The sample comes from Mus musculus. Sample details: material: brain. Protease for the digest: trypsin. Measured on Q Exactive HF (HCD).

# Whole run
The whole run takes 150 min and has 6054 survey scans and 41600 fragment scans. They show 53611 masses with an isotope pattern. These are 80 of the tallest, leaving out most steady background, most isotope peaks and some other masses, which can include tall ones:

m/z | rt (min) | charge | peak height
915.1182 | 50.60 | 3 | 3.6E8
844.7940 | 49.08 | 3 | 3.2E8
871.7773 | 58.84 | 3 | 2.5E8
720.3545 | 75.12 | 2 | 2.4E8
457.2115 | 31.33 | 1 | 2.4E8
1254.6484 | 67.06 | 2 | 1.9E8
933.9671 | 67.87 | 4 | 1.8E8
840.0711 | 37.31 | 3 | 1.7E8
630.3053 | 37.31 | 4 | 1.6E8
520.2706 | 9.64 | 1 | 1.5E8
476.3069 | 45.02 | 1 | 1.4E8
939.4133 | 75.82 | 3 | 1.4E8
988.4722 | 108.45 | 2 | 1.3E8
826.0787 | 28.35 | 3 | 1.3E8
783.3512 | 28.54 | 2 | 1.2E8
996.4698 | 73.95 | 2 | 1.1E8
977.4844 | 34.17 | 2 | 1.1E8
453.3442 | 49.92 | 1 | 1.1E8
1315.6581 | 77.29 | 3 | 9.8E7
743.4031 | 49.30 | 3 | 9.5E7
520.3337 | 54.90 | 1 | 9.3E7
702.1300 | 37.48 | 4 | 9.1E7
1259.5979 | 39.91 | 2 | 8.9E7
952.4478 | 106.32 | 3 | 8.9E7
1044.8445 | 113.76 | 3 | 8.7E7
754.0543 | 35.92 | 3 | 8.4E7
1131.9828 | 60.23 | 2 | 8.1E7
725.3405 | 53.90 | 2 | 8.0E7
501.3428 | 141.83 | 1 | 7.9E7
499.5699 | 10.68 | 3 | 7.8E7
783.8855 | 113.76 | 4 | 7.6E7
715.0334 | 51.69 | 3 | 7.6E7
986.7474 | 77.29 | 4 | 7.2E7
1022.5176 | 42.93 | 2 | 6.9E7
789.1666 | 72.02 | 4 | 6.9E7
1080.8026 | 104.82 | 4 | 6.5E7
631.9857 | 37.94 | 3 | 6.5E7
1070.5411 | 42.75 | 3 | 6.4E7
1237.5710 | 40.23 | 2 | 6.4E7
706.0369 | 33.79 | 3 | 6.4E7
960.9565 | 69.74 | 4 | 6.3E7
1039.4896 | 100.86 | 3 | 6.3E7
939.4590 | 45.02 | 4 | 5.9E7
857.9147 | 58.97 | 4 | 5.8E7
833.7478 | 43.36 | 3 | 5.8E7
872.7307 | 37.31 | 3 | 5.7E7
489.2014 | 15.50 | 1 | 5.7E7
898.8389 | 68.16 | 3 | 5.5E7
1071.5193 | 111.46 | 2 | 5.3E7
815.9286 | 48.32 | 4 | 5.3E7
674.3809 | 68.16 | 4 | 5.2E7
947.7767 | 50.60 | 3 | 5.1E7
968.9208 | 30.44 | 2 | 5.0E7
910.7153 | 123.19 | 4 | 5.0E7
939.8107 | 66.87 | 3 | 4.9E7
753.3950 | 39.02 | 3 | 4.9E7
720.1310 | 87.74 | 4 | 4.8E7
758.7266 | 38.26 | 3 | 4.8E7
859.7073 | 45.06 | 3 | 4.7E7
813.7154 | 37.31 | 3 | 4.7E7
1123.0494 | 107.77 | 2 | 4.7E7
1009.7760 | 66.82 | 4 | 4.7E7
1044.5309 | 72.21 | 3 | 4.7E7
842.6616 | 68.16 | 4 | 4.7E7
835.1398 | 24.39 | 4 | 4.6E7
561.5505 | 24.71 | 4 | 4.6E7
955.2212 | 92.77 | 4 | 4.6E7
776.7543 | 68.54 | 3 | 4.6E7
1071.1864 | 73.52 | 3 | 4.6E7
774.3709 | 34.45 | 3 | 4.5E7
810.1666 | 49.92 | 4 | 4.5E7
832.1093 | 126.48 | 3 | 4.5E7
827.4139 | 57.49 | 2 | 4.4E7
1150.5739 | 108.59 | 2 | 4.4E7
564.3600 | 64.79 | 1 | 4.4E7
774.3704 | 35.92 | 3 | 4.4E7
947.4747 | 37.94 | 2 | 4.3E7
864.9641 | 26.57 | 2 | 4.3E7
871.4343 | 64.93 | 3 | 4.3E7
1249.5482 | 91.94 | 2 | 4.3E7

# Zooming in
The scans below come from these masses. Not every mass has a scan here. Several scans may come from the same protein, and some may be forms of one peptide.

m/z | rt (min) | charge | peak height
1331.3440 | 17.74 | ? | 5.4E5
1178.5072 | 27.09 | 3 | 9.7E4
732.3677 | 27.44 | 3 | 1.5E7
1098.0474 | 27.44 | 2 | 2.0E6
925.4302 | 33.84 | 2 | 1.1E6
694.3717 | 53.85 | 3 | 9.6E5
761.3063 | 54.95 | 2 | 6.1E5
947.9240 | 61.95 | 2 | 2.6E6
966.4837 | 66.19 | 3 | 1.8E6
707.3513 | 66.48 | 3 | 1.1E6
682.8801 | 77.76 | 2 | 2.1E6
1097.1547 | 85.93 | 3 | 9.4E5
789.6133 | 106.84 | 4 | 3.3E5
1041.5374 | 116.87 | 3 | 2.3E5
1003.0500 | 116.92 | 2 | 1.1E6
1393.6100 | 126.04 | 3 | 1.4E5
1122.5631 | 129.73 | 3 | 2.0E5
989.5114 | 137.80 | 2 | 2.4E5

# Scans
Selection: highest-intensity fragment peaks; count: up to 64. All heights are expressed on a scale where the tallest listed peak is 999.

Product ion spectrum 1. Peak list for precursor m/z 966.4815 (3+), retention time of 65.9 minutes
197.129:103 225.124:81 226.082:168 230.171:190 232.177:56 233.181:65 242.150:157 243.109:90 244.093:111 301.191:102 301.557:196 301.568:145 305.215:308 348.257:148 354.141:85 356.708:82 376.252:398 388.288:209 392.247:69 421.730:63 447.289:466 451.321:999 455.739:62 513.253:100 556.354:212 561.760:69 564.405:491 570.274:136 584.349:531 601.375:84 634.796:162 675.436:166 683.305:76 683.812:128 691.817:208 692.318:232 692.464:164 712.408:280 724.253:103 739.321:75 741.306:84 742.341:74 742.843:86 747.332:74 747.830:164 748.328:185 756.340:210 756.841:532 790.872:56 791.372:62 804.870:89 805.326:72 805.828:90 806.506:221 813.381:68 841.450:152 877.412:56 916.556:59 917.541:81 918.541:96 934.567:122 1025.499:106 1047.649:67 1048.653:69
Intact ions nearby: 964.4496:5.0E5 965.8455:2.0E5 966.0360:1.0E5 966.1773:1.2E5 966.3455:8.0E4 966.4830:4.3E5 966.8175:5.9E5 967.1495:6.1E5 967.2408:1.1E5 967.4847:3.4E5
Shortlist:
* [TMTpro]-AAHQES[Phospho]DNENEIQIQNQLK[TMTpro], 99%
From: Zinc finger MYM-type protein 4 (Zmym4, A2A791)
What each peak is: 226.08 = int. NE-H2O, 242.15 = int. IQ, 243.11 = int. QN, 244.09 = int. NE, 305.22 = tag ion, 348.26 = a1, 356.71 = b4++, 376.25 = b1, 447.29 = b2, 451.32 = y1, 455.74 = b6-H3PO4++, 513.25 = b7-H3PO4++, 556.35 = a3, 564.41 = y2, 570.27 = b8-H3PO4++, 584.35 = b3, 634.80 = b9-H3PO4++, 675.44 = y3-NH3, 691.82 = b10-H3PO4++, 692.32 = b10-H3PO4++ isotope, 692.46 = y3, 712.41 = b4, 756.34 = b11-H3PO4++, 805.33 = b11++, 805.83 = b11++ isotope, 806.51 = y4, 841.45 = b5, 917.54 = y5-NH3, 934.57 = y5, 1025.50 = b7-H3PO4, 1047.65 = y6, 1048.65 = y6 isotope

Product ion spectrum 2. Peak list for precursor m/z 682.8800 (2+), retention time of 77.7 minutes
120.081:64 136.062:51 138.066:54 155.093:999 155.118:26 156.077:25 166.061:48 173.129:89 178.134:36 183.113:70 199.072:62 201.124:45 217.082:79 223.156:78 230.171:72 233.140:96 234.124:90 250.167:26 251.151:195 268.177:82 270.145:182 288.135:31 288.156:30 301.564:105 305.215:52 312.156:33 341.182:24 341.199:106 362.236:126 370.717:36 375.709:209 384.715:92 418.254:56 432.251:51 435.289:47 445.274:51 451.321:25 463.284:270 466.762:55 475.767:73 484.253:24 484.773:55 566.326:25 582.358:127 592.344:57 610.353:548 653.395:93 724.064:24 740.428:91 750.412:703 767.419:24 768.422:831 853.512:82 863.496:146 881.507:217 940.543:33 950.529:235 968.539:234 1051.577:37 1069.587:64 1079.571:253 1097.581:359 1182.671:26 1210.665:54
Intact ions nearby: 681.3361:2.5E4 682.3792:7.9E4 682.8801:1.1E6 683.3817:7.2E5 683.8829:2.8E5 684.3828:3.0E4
Shortlist:
* [TMTpro]-GTFPEPSGLR, 50%
* something unlisted, 50%
From: Uncharacterized protein (D030018L15Rik, Q3UX00), if the peptide is right
What each peak is: 120.08 = Imm-F, 305.22 = tag ion, 362.24 = b1, 432.25 = y4, 435.29 = a2, 445.27 = b2-H2O, 463.28 = b2, 582.36 = a3, 592.34 = b3-H2O, 610.35 = b3

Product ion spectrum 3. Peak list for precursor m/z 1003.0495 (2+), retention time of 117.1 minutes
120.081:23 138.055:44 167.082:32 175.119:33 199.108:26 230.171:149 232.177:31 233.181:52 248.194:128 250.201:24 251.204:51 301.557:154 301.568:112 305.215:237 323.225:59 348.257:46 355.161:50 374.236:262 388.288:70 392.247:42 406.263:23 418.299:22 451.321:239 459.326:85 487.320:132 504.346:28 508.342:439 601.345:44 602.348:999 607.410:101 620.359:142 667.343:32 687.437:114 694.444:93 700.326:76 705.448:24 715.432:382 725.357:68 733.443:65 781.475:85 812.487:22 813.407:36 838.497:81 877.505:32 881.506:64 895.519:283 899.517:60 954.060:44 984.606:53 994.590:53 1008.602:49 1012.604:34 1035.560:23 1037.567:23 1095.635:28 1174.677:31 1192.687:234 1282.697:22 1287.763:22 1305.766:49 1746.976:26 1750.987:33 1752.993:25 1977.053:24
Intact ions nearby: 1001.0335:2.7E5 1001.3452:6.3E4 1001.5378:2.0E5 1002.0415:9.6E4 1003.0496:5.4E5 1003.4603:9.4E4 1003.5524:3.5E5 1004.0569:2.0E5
Shortlist:
* [TMTpro]-S[Phospho]LDLPSIGGSSVGK[TMTpro], 99%
From: Synergin gamma (Synrg, Q5SV85)
What each peak is: 305.22 = tag ion, 451.32 = y1, 487.32 = b2-H3PO4, 508.34 = y2, 602.35 = b3-H3PO4, 607.41 = y3, 694.44 = y4, 700.33 = b3, 715.43 = b4-H3PO4, 781.48 = y5, 812.49 = b5-H3PO4, 813.41 = b4, 838.50 = y6, 877.51 = y7-H2O, 895.52 = y7, 899.52 = b6-H3PO4, 954.06 = parent-H3PO4++, 1008.60 = y8, 1012.60 = b7-H3PO4, 1095.64 = y9, 1174.68 = y10-H2O, 1192.69 = y10, 1287.76 = y11-H2O, 1305.77 = y11

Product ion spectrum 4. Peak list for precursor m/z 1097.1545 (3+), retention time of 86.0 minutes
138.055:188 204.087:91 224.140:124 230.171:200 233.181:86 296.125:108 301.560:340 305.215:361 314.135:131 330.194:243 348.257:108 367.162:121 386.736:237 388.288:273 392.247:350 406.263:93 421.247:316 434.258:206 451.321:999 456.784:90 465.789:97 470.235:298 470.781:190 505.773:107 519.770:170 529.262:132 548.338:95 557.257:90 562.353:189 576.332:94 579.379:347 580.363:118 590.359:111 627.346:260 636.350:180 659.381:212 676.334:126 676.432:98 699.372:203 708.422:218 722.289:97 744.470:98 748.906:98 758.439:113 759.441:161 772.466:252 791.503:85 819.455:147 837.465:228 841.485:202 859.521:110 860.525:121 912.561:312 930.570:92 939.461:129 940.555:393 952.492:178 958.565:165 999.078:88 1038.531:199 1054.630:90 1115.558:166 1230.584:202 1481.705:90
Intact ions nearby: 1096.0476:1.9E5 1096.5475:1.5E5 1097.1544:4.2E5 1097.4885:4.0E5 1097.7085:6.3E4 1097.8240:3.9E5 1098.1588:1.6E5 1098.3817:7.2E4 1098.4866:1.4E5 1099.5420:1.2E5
Shortlist:
* [TMTpro]-ERS[Phospho]LS[Phospho]VPTDS[Phospho]GVTSVDYDEEQK[TMTpro], 40%
* [TMTpro]-ERS[Phospho]LS[Phospho]VPTDSGVT[Phospho]SVDYDEEQK[TMTpro], 30%
* [TMTpro]-ERS[Phospho]LS[Phospho]VPTDSGVTS[Phospho]VDYDEEQK[TMTpro], 25%
From: NHS-like protein 2 (Nhsl2, B1AXH1)
What each peak is under the best match: 296.13 = int. PTD-H2O, 305.22 = tag ion, 314.14 = int. PTD, 330.19 = b3-H3PO4++, 386.74 = b4-H3PO4++, 406.26 = a1, 434.26 = b1, 451.32 = y1, 470.24 = b5-H3PO4++, 519.77 = b6-H3PO4++, 579.38 = y2, 590.36 = b2, 659.38 = b3-H3PO4, 676.33 = b9-H3PO4++, 708.42 = y3, 772.47 = b4-H3PO4, 819.46 = y4-H2O, 837.47 = y4, 939.46 = b5-H3PO4, 952.49 = y5, 1038.53 = b6-H3PO4, 1115.56 = y6, 1230.58 = y7

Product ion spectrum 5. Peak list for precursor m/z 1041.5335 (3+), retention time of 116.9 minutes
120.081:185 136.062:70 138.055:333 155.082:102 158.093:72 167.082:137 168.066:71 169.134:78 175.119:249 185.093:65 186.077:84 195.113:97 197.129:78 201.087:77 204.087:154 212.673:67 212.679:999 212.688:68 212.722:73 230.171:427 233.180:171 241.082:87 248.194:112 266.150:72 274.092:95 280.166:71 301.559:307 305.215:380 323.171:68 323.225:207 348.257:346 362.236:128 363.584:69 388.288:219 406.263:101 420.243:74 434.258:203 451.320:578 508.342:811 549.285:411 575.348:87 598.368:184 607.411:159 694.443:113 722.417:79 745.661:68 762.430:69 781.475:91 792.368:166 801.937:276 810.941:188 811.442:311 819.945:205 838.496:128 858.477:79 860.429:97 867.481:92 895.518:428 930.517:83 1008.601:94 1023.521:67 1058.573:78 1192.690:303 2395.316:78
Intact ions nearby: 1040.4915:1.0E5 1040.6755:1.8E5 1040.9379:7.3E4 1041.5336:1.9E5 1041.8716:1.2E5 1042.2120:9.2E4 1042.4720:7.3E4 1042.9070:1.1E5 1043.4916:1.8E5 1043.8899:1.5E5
Shortlist:
* [TMTpro]-EDSS[Phospho]SVK[TMTpro]SLDLPS[Phospho]IGGSSVGK[TMTpro] at M+1, 25%
* [TMTpro]-EDSSS[Phospho]VK[TMTpro]SLDLPS[Phospho]IGGSSVGK[TMTpro] at M+1, 25%
* [TMTpro]-EDS[Phospho]SSVK[TMTpro]SLDLPS[Phospho]IGGSSVGK[TMTpro] at M+1, 20%
* [TMTpro]-EDSSSVK[TMTpro]S[Phospho]LDLPS[Phospho]IGGSSVGK[TMTpro] at M+1, 10%
* something unlisted, 20%
From: Synergin gamma (Synrg, Q5SV85)
What each peak is under the best match: 305.22 = tag ion, 406.26 = a1, 434.26 = b1, 451.32 = y1, 508.34 = y2, 549.29 = b2, 607.41 = y3, 694.44 = y4, 762.43 = b9-H3PO4++, 781.48 = y5, 792.37 = b5-H3PO4, 819.95 = b10-H3PO4++, 838.50 = y6, 860.43 = b10-NH3++, 895.52 = y7, 1008.60 = y8, 1058.57 = y15-NH3++

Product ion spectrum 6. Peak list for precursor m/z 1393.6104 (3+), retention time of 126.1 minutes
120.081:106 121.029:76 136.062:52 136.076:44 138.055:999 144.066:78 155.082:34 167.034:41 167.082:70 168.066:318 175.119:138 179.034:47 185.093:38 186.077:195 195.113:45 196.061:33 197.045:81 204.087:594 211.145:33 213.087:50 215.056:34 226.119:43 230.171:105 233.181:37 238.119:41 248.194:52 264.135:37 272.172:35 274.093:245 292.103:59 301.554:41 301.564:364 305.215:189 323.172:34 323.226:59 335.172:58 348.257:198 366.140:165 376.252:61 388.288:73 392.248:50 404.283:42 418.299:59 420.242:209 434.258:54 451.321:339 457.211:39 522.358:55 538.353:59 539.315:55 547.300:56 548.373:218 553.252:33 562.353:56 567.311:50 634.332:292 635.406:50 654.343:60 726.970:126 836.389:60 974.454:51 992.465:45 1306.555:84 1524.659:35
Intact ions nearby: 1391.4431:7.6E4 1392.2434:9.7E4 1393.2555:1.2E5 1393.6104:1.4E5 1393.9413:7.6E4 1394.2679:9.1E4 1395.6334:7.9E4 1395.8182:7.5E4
Shortlist:
* [TMTpro]-DFSPGDS[Phospho]PPGTPPAS[Phospho]PLSSAWHAFPEEDSDSPQFR at M+2, 35%
* [TMTpro]-DFSPGDS[Phospho]PPGT[Phospho]PPASPLSSAWHAFPEEDSDSPQFR at M+2, 25%
* [TMTpro]-DFSPGDS[Phospho]PPGTPPASPLSS[Phospho]AWHAFPEEDSDSPQFR at M+2, 10%
* [TMTpro]-DFSPGDS[Phospho]PPGTPPASPLS[Phospho]SAWHAFPEEDSDSPQFR at M+2, 10%
* something unlisted, 20%
From: TBC1 domain family member 4 (Tbc1d4, Q8BYJ6), if the peptide is right
What each peak is under the best match: 120.08 = Imm-F, 175.12 = y1, 305.22 = tag ion, 392.25 = a1, 420.24 = b1, 539.32 = a2, 547.30 = y4, 567.31 = b2, 634.33 = y5, 654.34 = b3, 836.39 = y7, 992.47 = b7-H3PO4, 1306.56 = y11, 1524.66 = y13

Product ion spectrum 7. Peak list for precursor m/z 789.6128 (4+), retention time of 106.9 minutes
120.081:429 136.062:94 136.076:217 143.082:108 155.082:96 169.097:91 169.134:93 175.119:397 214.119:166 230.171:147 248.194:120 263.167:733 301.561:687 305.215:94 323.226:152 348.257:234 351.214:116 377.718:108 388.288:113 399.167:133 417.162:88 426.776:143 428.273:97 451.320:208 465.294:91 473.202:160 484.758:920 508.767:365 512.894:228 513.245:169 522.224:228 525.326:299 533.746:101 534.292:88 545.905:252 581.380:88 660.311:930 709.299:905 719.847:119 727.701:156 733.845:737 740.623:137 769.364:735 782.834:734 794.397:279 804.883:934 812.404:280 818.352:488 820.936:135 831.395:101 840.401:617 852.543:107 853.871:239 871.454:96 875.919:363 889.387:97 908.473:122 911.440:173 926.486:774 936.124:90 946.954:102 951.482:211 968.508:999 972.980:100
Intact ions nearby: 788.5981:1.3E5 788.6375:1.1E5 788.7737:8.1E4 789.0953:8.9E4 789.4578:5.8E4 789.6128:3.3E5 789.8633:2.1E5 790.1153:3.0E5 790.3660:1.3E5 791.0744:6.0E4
Shortlist:
* [TMTpro]-RS[Phospho]HSFDMGDFAAAAAAVPGGYS[Phospho]PPRR, 50%
* [TMTpro]-RSHS[Phospho]FDMGDFAAAAAAVPGGYS[Phospho]PPRR, 50%
From: Leucine-rich repeat and fibronectin type-III domain-containing protein 2 (Lrfn2, Q80TG9)
What each peak is under the best match: 120.08 = Imm-F, 136.08 = Imm-Y, 143.08 = int. AA, 155.08 = int. PG, 175.12 = y1, 214.12 = int. AAA, 263.17 = y4++, 305.22 = tag ion, 351.21 = int. PPR, 377.72 = b4-H3PO4++, 428.27 = y3, 473.20 = b9+++, 484.76 = y9-H3PO4++, 508.77 = b6-H3PO4++, 522.22 = b10+++, 525.33 = y4, 533.75 = y9++, 534.29 = y10-H3PO4++, 545.91 = b11+++, 660.31 = b9-H3PO4++, 709.30 = b9++, 733.85 = b10-H3PO4++, 769.36 = b11-H3PO4++, 782.83 = b10++, 804.88 = b12-H3PO4++, 818.35 = b11++, 820.94 = y17-H3PO4++, 840.40 = b13-H3PO4++, 853.87 = b12++, 871.45 = y8-H3PO4, 875.92 = b14-H3PO4++, 889.39 = b13++, 911.44 = b15-H3PO4++, 946.95 = b16-H3PO4++, 968.51 = y9-H3PO4

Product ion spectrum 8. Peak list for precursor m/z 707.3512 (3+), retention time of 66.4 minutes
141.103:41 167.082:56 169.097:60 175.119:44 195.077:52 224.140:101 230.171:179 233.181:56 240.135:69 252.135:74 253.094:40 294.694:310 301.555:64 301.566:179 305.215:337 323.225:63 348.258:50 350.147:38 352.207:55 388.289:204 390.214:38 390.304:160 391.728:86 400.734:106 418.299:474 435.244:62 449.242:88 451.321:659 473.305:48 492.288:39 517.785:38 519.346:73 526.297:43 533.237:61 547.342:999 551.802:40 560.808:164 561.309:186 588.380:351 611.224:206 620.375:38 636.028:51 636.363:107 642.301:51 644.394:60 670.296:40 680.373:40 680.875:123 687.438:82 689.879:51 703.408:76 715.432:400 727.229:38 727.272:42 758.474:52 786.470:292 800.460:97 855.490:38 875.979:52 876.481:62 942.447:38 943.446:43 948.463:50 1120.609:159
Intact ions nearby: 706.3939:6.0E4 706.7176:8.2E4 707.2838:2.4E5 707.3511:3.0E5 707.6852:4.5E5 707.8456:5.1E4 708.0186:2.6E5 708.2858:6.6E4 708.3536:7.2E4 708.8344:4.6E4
Shortlist:
* [TMTpro]-LEPAASS[Phospho]LS[Phospho]PDHK[TMTpro], 50%
* [TMTpro]-LEPAAS[Phospho]SLS[Phospho]PDHK[TMTpro], 45%
From: PALM2-AKAP2 fusion protein (Pakap, O54931)
What each peak is under the best match: 141.10 = int. PA-CO, 169.10 = int. PA, 240.14 = int. PAA, 253.09 = int. DH, 294.69 = y2++, 305.22 = tag ion, 350.15 = int. PDH, 352.21 = y3++, 390.30 = a1, 391.73 = y4-H2O++, 400.73 = y4++, 418.30 = b1, 435.24 = y5-H3PO4++, 451.32 = y1, 519.35 = a2, 547.34 = b2, 588.38 = y2, 644.39 = b3, 687.44 = a4, 703.41 = y3, 715.43 = b4, 758.47 = a5, 786.47 = b5, 800.46 = y4, 855.49 = b6-H2O

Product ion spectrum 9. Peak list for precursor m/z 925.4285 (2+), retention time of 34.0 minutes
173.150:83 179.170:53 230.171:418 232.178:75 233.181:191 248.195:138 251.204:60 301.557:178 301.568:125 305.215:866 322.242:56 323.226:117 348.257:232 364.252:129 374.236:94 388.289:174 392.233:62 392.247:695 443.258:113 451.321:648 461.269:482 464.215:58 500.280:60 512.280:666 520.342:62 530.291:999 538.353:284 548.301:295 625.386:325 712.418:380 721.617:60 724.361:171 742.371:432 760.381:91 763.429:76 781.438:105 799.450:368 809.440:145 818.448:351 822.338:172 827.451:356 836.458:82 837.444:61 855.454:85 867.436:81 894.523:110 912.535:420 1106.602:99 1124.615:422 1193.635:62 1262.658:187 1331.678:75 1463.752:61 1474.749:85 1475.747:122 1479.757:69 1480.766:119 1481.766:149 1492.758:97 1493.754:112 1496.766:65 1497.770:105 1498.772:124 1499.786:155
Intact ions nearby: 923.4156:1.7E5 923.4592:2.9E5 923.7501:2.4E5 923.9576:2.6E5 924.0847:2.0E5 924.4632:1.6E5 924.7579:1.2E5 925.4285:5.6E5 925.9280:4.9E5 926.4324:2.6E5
Shortlist:
* [TMTpro]-SS[Phospho]S[Phospho]PDLSSSSK[TMTpro], 90%
From: Protein furry homolog (Fry, E9Q8I9)
What each peak is: 305.22 = tag ion, 364.25 = a1, 392.25 = b1, 451.32 = y1, 461.27 = b2-H3PO4, 520.34 = y2-H2O, 538.35 = y2, 625.39 = y3, 712.42 = y4, 781.44 = y5-H2O, 799.45 = y5, 894.52 = y6-H2O, 912.54 = y6, 1106.60 = y8-H2O, 1124.62 = y8, 1193.64 = y9-H3PO4

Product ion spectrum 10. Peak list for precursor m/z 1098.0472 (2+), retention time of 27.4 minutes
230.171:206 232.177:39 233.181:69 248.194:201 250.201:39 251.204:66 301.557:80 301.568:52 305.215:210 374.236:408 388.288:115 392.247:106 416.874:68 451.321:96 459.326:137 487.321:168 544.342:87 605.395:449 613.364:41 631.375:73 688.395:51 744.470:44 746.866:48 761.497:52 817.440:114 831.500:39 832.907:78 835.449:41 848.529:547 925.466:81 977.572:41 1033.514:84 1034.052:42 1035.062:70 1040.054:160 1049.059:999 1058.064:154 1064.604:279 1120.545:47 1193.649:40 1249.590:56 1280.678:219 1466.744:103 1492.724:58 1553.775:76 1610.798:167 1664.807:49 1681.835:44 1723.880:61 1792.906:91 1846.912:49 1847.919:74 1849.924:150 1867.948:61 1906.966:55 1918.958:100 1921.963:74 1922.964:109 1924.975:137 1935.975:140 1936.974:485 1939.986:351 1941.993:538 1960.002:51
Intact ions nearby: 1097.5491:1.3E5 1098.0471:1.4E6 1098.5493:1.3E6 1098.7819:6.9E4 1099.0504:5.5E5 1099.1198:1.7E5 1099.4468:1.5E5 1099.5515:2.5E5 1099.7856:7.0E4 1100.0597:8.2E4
Shortlist:
* [TMTpro]-S[Phospho]LGSGESESESRPGK[TMTpro], 99%
From: Regulator of G-protein signaling 14 (Rgs14, P97492)
What each peak is: 305.22 = tag ion, 451.32 = y1, 487.32 = b2-H3PO4, 544.34 = b3-H3PO4, 605.40 = y3, 631.38 = b4-H3PO4, 688.40 = b5-H3PO4, 744.47 = y4-NH3, 746.87 = b12-H3PO4++, 761.50 = y4, 817.44 = b6-H3PO4, 831.50 = y5-NH3, 848.53 = y5, 977.57 = y6, 1033.51 = b8-H3PO4, 1049.06 = parent-H3PO4++, 1064.60 = y7, 1120.55 = b9-H3PO4, 1193.65 = y8, 1249.59 = b10-H3PO4, 1280.68 = y9, 1466.74 = y11, 1492.72 = b12-H3PO4, 1553.78 = y12, 1610.80 = y13, 1723.88 = y14

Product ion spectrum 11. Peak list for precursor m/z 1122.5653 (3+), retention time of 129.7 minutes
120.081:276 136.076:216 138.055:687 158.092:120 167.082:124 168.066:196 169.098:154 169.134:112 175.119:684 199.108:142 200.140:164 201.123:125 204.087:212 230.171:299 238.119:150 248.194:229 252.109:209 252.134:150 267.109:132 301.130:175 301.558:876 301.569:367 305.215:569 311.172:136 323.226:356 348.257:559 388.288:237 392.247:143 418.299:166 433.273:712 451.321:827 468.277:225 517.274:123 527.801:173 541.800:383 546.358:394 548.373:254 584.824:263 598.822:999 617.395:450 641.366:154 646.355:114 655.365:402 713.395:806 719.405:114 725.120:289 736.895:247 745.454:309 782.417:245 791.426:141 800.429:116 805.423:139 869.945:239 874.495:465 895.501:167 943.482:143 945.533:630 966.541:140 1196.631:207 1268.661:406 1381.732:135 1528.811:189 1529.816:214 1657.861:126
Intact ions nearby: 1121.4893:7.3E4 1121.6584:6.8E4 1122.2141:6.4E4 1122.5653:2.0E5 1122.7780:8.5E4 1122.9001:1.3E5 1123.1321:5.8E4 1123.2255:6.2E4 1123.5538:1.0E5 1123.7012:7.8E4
Shortlist:
* [TMTpro]-QLAQEAHNIYHEFLSSQALS[Phospho]PVNIDR at M+1, 98%
From: Regulator of G-protein signaling 14 (Rgs14, P97492)
What each peak is: 120.08 = Imm-F, 136.08 = Imm-Y, 158.09 = y1-NH3, 175.12 = y1, 201.12 = int. LS, 252.11 = int. HN, 267.11 = int. HE, 301.13 = int. YH, 305.22 = tag ion, 311.17 = int. PVN, 433.27 = b1, 517.27 = y4, 541.80 = b7++, 546.36 = b2, 598.82 = b8++, 617.40 = b3, 646.36 = b9-H2O++, 655.37 = b9++, 713.40 = y6, 736.90 = b10++, 745.45 = b4, 782.42 = y7-H3PO4, 805.42 = b11++, 869.95 = b12++, 874.50 = b5, 895.50 = y8-H3PO4, 943.48 = b13++, 945.53 = b6, 966.54 = y9-H3PO4, 1196.63 = b8, 1268.66 = y12-H3PO4, 1528.81 = y14-H3PO4, 1529.82 = y14-H3PO4 isotope, 1657.86 = y15-H3PO4

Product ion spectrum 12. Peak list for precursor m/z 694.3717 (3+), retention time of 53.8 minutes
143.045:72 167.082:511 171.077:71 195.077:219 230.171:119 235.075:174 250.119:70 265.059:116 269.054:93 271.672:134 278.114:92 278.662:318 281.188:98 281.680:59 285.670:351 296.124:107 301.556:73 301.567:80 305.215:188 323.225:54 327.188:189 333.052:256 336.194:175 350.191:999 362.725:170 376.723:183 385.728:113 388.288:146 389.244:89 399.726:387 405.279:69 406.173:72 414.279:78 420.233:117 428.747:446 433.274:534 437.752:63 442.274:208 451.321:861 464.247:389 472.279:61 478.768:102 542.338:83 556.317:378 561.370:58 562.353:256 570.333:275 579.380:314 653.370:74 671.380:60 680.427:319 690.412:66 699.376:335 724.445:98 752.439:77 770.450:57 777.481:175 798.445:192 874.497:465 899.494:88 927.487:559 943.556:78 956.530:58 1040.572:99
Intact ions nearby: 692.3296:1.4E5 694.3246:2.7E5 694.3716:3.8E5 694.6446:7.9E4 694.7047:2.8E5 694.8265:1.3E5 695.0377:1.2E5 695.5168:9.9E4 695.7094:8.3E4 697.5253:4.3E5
Shortlist:
* [TMTpro]-QHEVEIPS[Phospho]PTQK[TMTpro], 99%
From: 3',5'-cyclic-AMP phosphodiesterase 4D (Pde4d, Q01063)
What each peak is: 265.06 = int. PS[Phospho], 281.68 = y2-NH3++, 285.67 = b2++, 305.22 = tag ion, 350.19 = b3++, 389.24 = y4++, 399.73 = b4++, 405.28 = a1, 433.27 = b1, 451.32 = y1, 464.25 = b5++, 472.28 = y6-H3PO4++, 542.34 = a2, 561.37 = y2-H2O, 562.35 = y2-NH3, 570.33 = b2, 579.38 = y2, 671.38 = a3, 680.43 = y3, 699.38 = b3, 770.45 = a4, 777.48 = y4, 798.45 = b4, 899.49 = a5, 927.49 = b5, 943.56 = y6-H3PO4, 1040.57 = b6

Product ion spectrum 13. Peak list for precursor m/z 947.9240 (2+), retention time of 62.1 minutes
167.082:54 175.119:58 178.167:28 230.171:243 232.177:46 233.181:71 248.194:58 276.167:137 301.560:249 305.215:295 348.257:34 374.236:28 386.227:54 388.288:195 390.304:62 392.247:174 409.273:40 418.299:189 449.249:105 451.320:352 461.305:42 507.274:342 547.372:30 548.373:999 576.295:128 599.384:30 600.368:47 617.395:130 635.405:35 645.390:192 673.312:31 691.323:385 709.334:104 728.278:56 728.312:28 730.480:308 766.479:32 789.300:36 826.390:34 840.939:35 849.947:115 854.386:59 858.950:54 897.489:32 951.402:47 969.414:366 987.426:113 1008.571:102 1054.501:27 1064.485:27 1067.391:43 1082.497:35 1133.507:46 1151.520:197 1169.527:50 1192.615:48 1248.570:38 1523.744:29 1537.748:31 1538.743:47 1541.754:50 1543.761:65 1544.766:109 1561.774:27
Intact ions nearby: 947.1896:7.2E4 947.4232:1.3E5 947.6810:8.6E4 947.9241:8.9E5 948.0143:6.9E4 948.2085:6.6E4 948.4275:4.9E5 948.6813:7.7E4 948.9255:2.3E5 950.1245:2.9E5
Shortlist:
* [TMTpro]-SDS[Phospho]DYDLS[Phospho]PK[TMTpro], 99%
From: 3',5'-cyclic-AMP phosphodiesterase 4D (Pde4d, Q01063)
What each peak is: 305.22 = tag ion, 392.25 = b1, 451.32 = y1, 507.27 = b2, 548.37 = y2, 576.30 = b3-H3PO4, 617.40 = y3-H3PO4, 691.32 = b4-H3PO4, 730.48 = y4-H3PO4, 789.30 = b4, 854.39 = b5-H3PO4, 969.41 = b6-H3PO4, 1008.57 = y6-H3PO4, 1067.39 = b6, 1082.50 = b7-H3PO4

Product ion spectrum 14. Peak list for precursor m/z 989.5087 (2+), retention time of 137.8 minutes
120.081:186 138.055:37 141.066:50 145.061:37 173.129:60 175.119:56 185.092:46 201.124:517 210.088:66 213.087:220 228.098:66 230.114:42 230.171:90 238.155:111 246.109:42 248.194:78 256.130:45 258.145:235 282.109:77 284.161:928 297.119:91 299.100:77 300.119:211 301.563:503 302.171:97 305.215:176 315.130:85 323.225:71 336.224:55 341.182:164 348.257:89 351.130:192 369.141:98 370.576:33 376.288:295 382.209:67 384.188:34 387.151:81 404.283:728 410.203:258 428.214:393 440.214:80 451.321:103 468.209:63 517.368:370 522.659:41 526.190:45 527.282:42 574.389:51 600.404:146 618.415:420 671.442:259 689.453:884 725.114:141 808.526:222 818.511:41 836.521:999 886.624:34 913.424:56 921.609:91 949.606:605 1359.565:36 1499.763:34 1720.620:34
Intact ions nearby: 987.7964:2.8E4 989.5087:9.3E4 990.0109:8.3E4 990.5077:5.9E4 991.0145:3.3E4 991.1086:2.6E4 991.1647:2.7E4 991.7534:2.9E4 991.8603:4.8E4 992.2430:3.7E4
Shortlist:
* [TMTpro]-VLTAFLPDSSVSGTS[Phospho]L, 95%
From: Protein furry homolog (Fry, E9Q8I9)
What each peak is: 120.08 = Imm-F, 145.06 = int. SG, 185.09 = int. PD-CO, 201.12 = y2-H3PO4, 213.09 = int. PD, 228.10 = int. SGT-H2O, 246.11 = int. SGT, 282.11 = int. PDS-H2O, 299.10 = y2, 300.12 = int. PDS, 302.17 = y3-H3PO4, 305.22 = tag ion, 376.29 = a1, 387.15 = int. PDSS, 404.28 = b1, 517.37 = b2, 526.19 = y5-H2O, 600.40 = b3-H2O, 618.42 = b3, 671.44 = b4-H2O, 689.45 = b4, 808.53 = a5, 818.51 = b5-H2O, 836.52 = b5, 921.61 = a6, 949.61 = b6

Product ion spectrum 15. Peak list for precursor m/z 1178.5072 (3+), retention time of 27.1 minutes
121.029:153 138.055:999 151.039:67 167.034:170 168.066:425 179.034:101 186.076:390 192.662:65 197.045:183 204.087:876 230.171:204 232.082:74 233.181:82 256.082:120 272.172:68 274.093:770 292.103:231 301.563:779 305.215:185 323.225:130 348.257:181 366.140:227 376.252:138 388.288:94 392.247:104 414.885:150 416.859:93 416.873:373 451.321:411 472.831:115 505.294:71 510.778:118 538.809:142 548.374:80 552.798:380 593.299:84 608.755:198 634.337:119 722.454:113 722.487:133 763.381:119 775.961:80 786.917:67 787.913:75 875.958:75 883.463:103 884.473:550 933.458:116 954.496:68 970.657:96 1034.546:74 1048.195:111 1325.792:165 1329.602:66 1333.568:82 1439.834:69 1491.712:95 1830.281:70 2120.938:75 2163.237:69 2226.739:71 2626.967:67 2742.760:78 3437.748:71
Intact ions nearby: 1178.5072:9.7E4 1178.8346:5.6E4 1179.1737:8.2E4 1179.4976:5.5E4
Shortlist: not identified

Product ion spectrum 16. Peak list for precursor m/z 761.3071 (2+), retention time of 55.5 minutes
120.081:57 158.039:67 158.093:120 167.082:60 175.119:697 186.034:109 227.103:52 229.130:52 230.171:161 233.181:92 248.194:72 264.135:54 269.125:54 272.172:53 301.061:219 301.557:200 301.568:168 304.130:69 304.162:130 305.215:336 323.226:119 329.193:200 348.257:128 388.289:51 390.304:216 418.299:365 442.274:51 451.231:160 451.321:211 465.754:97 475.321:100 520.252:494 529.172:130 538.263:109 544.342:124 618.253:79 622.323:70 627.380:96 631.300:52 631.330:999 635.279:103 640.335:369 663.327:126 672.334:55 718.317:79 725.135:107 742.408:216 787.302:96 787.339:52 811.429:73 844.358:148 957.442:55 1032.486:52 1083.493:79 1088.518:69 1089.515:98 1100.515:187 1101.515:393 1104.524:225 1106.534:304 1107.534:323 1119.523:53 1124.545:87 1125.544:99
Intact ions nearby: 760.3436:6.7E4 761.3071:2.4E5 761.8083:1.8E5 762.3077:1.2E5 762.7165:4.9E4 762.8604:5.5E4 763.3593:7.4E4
Shortlist:
* [TMTpro]-LGS[Phospho]M[Oxidation]DS[Phospho]FER, 99%
From: TBC1 domain family member 4 (Tbc1d4, Q8BYJ6)
What each peak is: 120.08 = Imm-F, 158.09 = y1-NH3, 175.12 = y1, 304.16 = y2, 305.22 = tag ion, 390.30 = a1, 418.30 = b1, 451.23 = y3, 475.32 = b2, 520.25 = y4-H3PO4, 544.34 = b3-H3PO4, 635.28 = y5-H3PO4

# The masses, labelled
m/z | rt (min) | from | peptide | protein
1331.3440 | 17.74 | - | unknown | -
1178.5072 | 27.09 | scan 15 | unknown | -
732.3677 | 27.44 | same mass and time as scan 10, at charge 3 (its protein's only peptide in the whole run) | [TMTpro]-S[Phospho]LGSGESESESRPGK[TMTpro] | Rgs14 (rests on one peptide)
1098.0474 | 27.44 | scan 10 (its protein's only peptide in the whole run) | [TMTpro]-S[Phospho]LGSGESESESRPGK[TMTpro] | Rgs14 (rests on one peptide)
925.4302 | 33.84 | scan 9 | [TMTpro]-SS[Phospho]S[Phospho]PDLSSSSK[TMTpro] | Fry
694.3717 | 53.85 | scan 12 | [TMTpro]-QHEVEIPS[Phospho]PTQK[TMTpro] | Pde4d
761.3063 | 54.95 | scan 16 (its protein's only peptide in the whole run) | [TMTpro]-LGS[Phospho]M[Oxidation]DS[Phospho]FER | Tbc1d4 (rests on one peptide)
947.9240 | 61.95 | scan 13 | [TMTpro]-SDS[Phospho]DYDLS[Phospho]PK[TMTpro] | Pde4d
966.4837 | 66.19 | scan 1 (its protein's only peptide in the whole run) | [TMTpro]-AAHQES[Phospho]DNENEIQIQNQLK[TMTpro] | Zmym4 (rests on one peptide)
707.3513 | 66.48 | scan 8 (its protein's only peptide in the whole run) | [TMTpro]-LEPAASS[Phospho]LS[Phospho]PDHK[TMTpro] (site uncertain) | Pakap (rests on one peptide)
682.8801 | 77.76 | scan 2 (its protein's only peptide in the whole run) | [TMTpro]-GTFPEPSGLR (only a guess) | Uncharacterized protein (Q3UX00), if the peptide is right (rests on one peptide)
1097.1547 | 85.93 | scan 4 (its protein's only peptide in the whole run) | [TMTpro]-ERS[Phospho]LS[Phospho]VPTDS[Phospho]GVTSVDYDEEQK[TMTpro] (site uncertain) | Nhsl2 (rests on one peptide)
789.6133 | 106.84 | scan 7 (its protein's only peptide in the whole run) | [TMTpro]-RS[Phospho]HSFDMGDFAAAAAAVPGGYS[Phospho]PPRR (site uncertain) | Lrfn2 (rests on one peptide)
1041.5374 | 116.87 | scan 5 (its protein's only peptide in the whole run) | [TMTpro]-EDSS[Phospho]SVK[TMTpro]SLDLPS[Phospho]IGGSSVGK[TMTpro] at M+1 (site uncertain) | Synrg (rests on one peptide)
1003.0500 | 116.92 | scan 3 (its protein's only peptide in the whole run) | [TMTpro]-S[Phospho]LDLPSIGGSSVGK[TMTpro] | Synrg (rests on one peptide)
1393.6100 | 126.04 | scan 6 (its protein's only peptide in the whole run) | [TMTpro]-DFSPGDS[Phospho]PPGTPPAS[Phospho]PLSSAWHAFPEEDSDSPQFR at M+2 (only a guess) | Tbc1d4, if the peptide is right (rests on one peptide)
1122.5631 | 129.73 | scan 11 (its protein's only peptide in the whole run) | [TMTpro]-QLAQEAHNIYHEFLSSQALS[Phospho]PVNIDR at M+1 | Rgs14 (rests on one peptide)
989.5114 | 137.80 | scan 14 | [TMTpro]-VLTAFLPDSSVSGTS[Phospho]L | Fry

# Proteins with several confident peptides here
- Scans 3 and 5: 2 peptides of Synergin gamma (Synrg, Q5SV85). These scans cover residues 797-817 of its 1306 residues.
- Scans 9 and 14: 2 peptides of Protein furry homolog (Fry, E9Q8I9). These scans cover residues 1938-1948 and 3005-3020 of its 3020 residues.
- Scans 10 and 11: 2 peptides of Regulator of G-protein signaling 14 (Rgs14, P97492). These scans cover residues 113-138 and 289-303 of its 547 residues.
- Scans 12 and 13: 2 peptides of 3',5'-cyclic-AMP phosphodiesterase 4D (Pde4d, Q01063). These scans cover residues 134-143 and 280-291 of its 747 residues.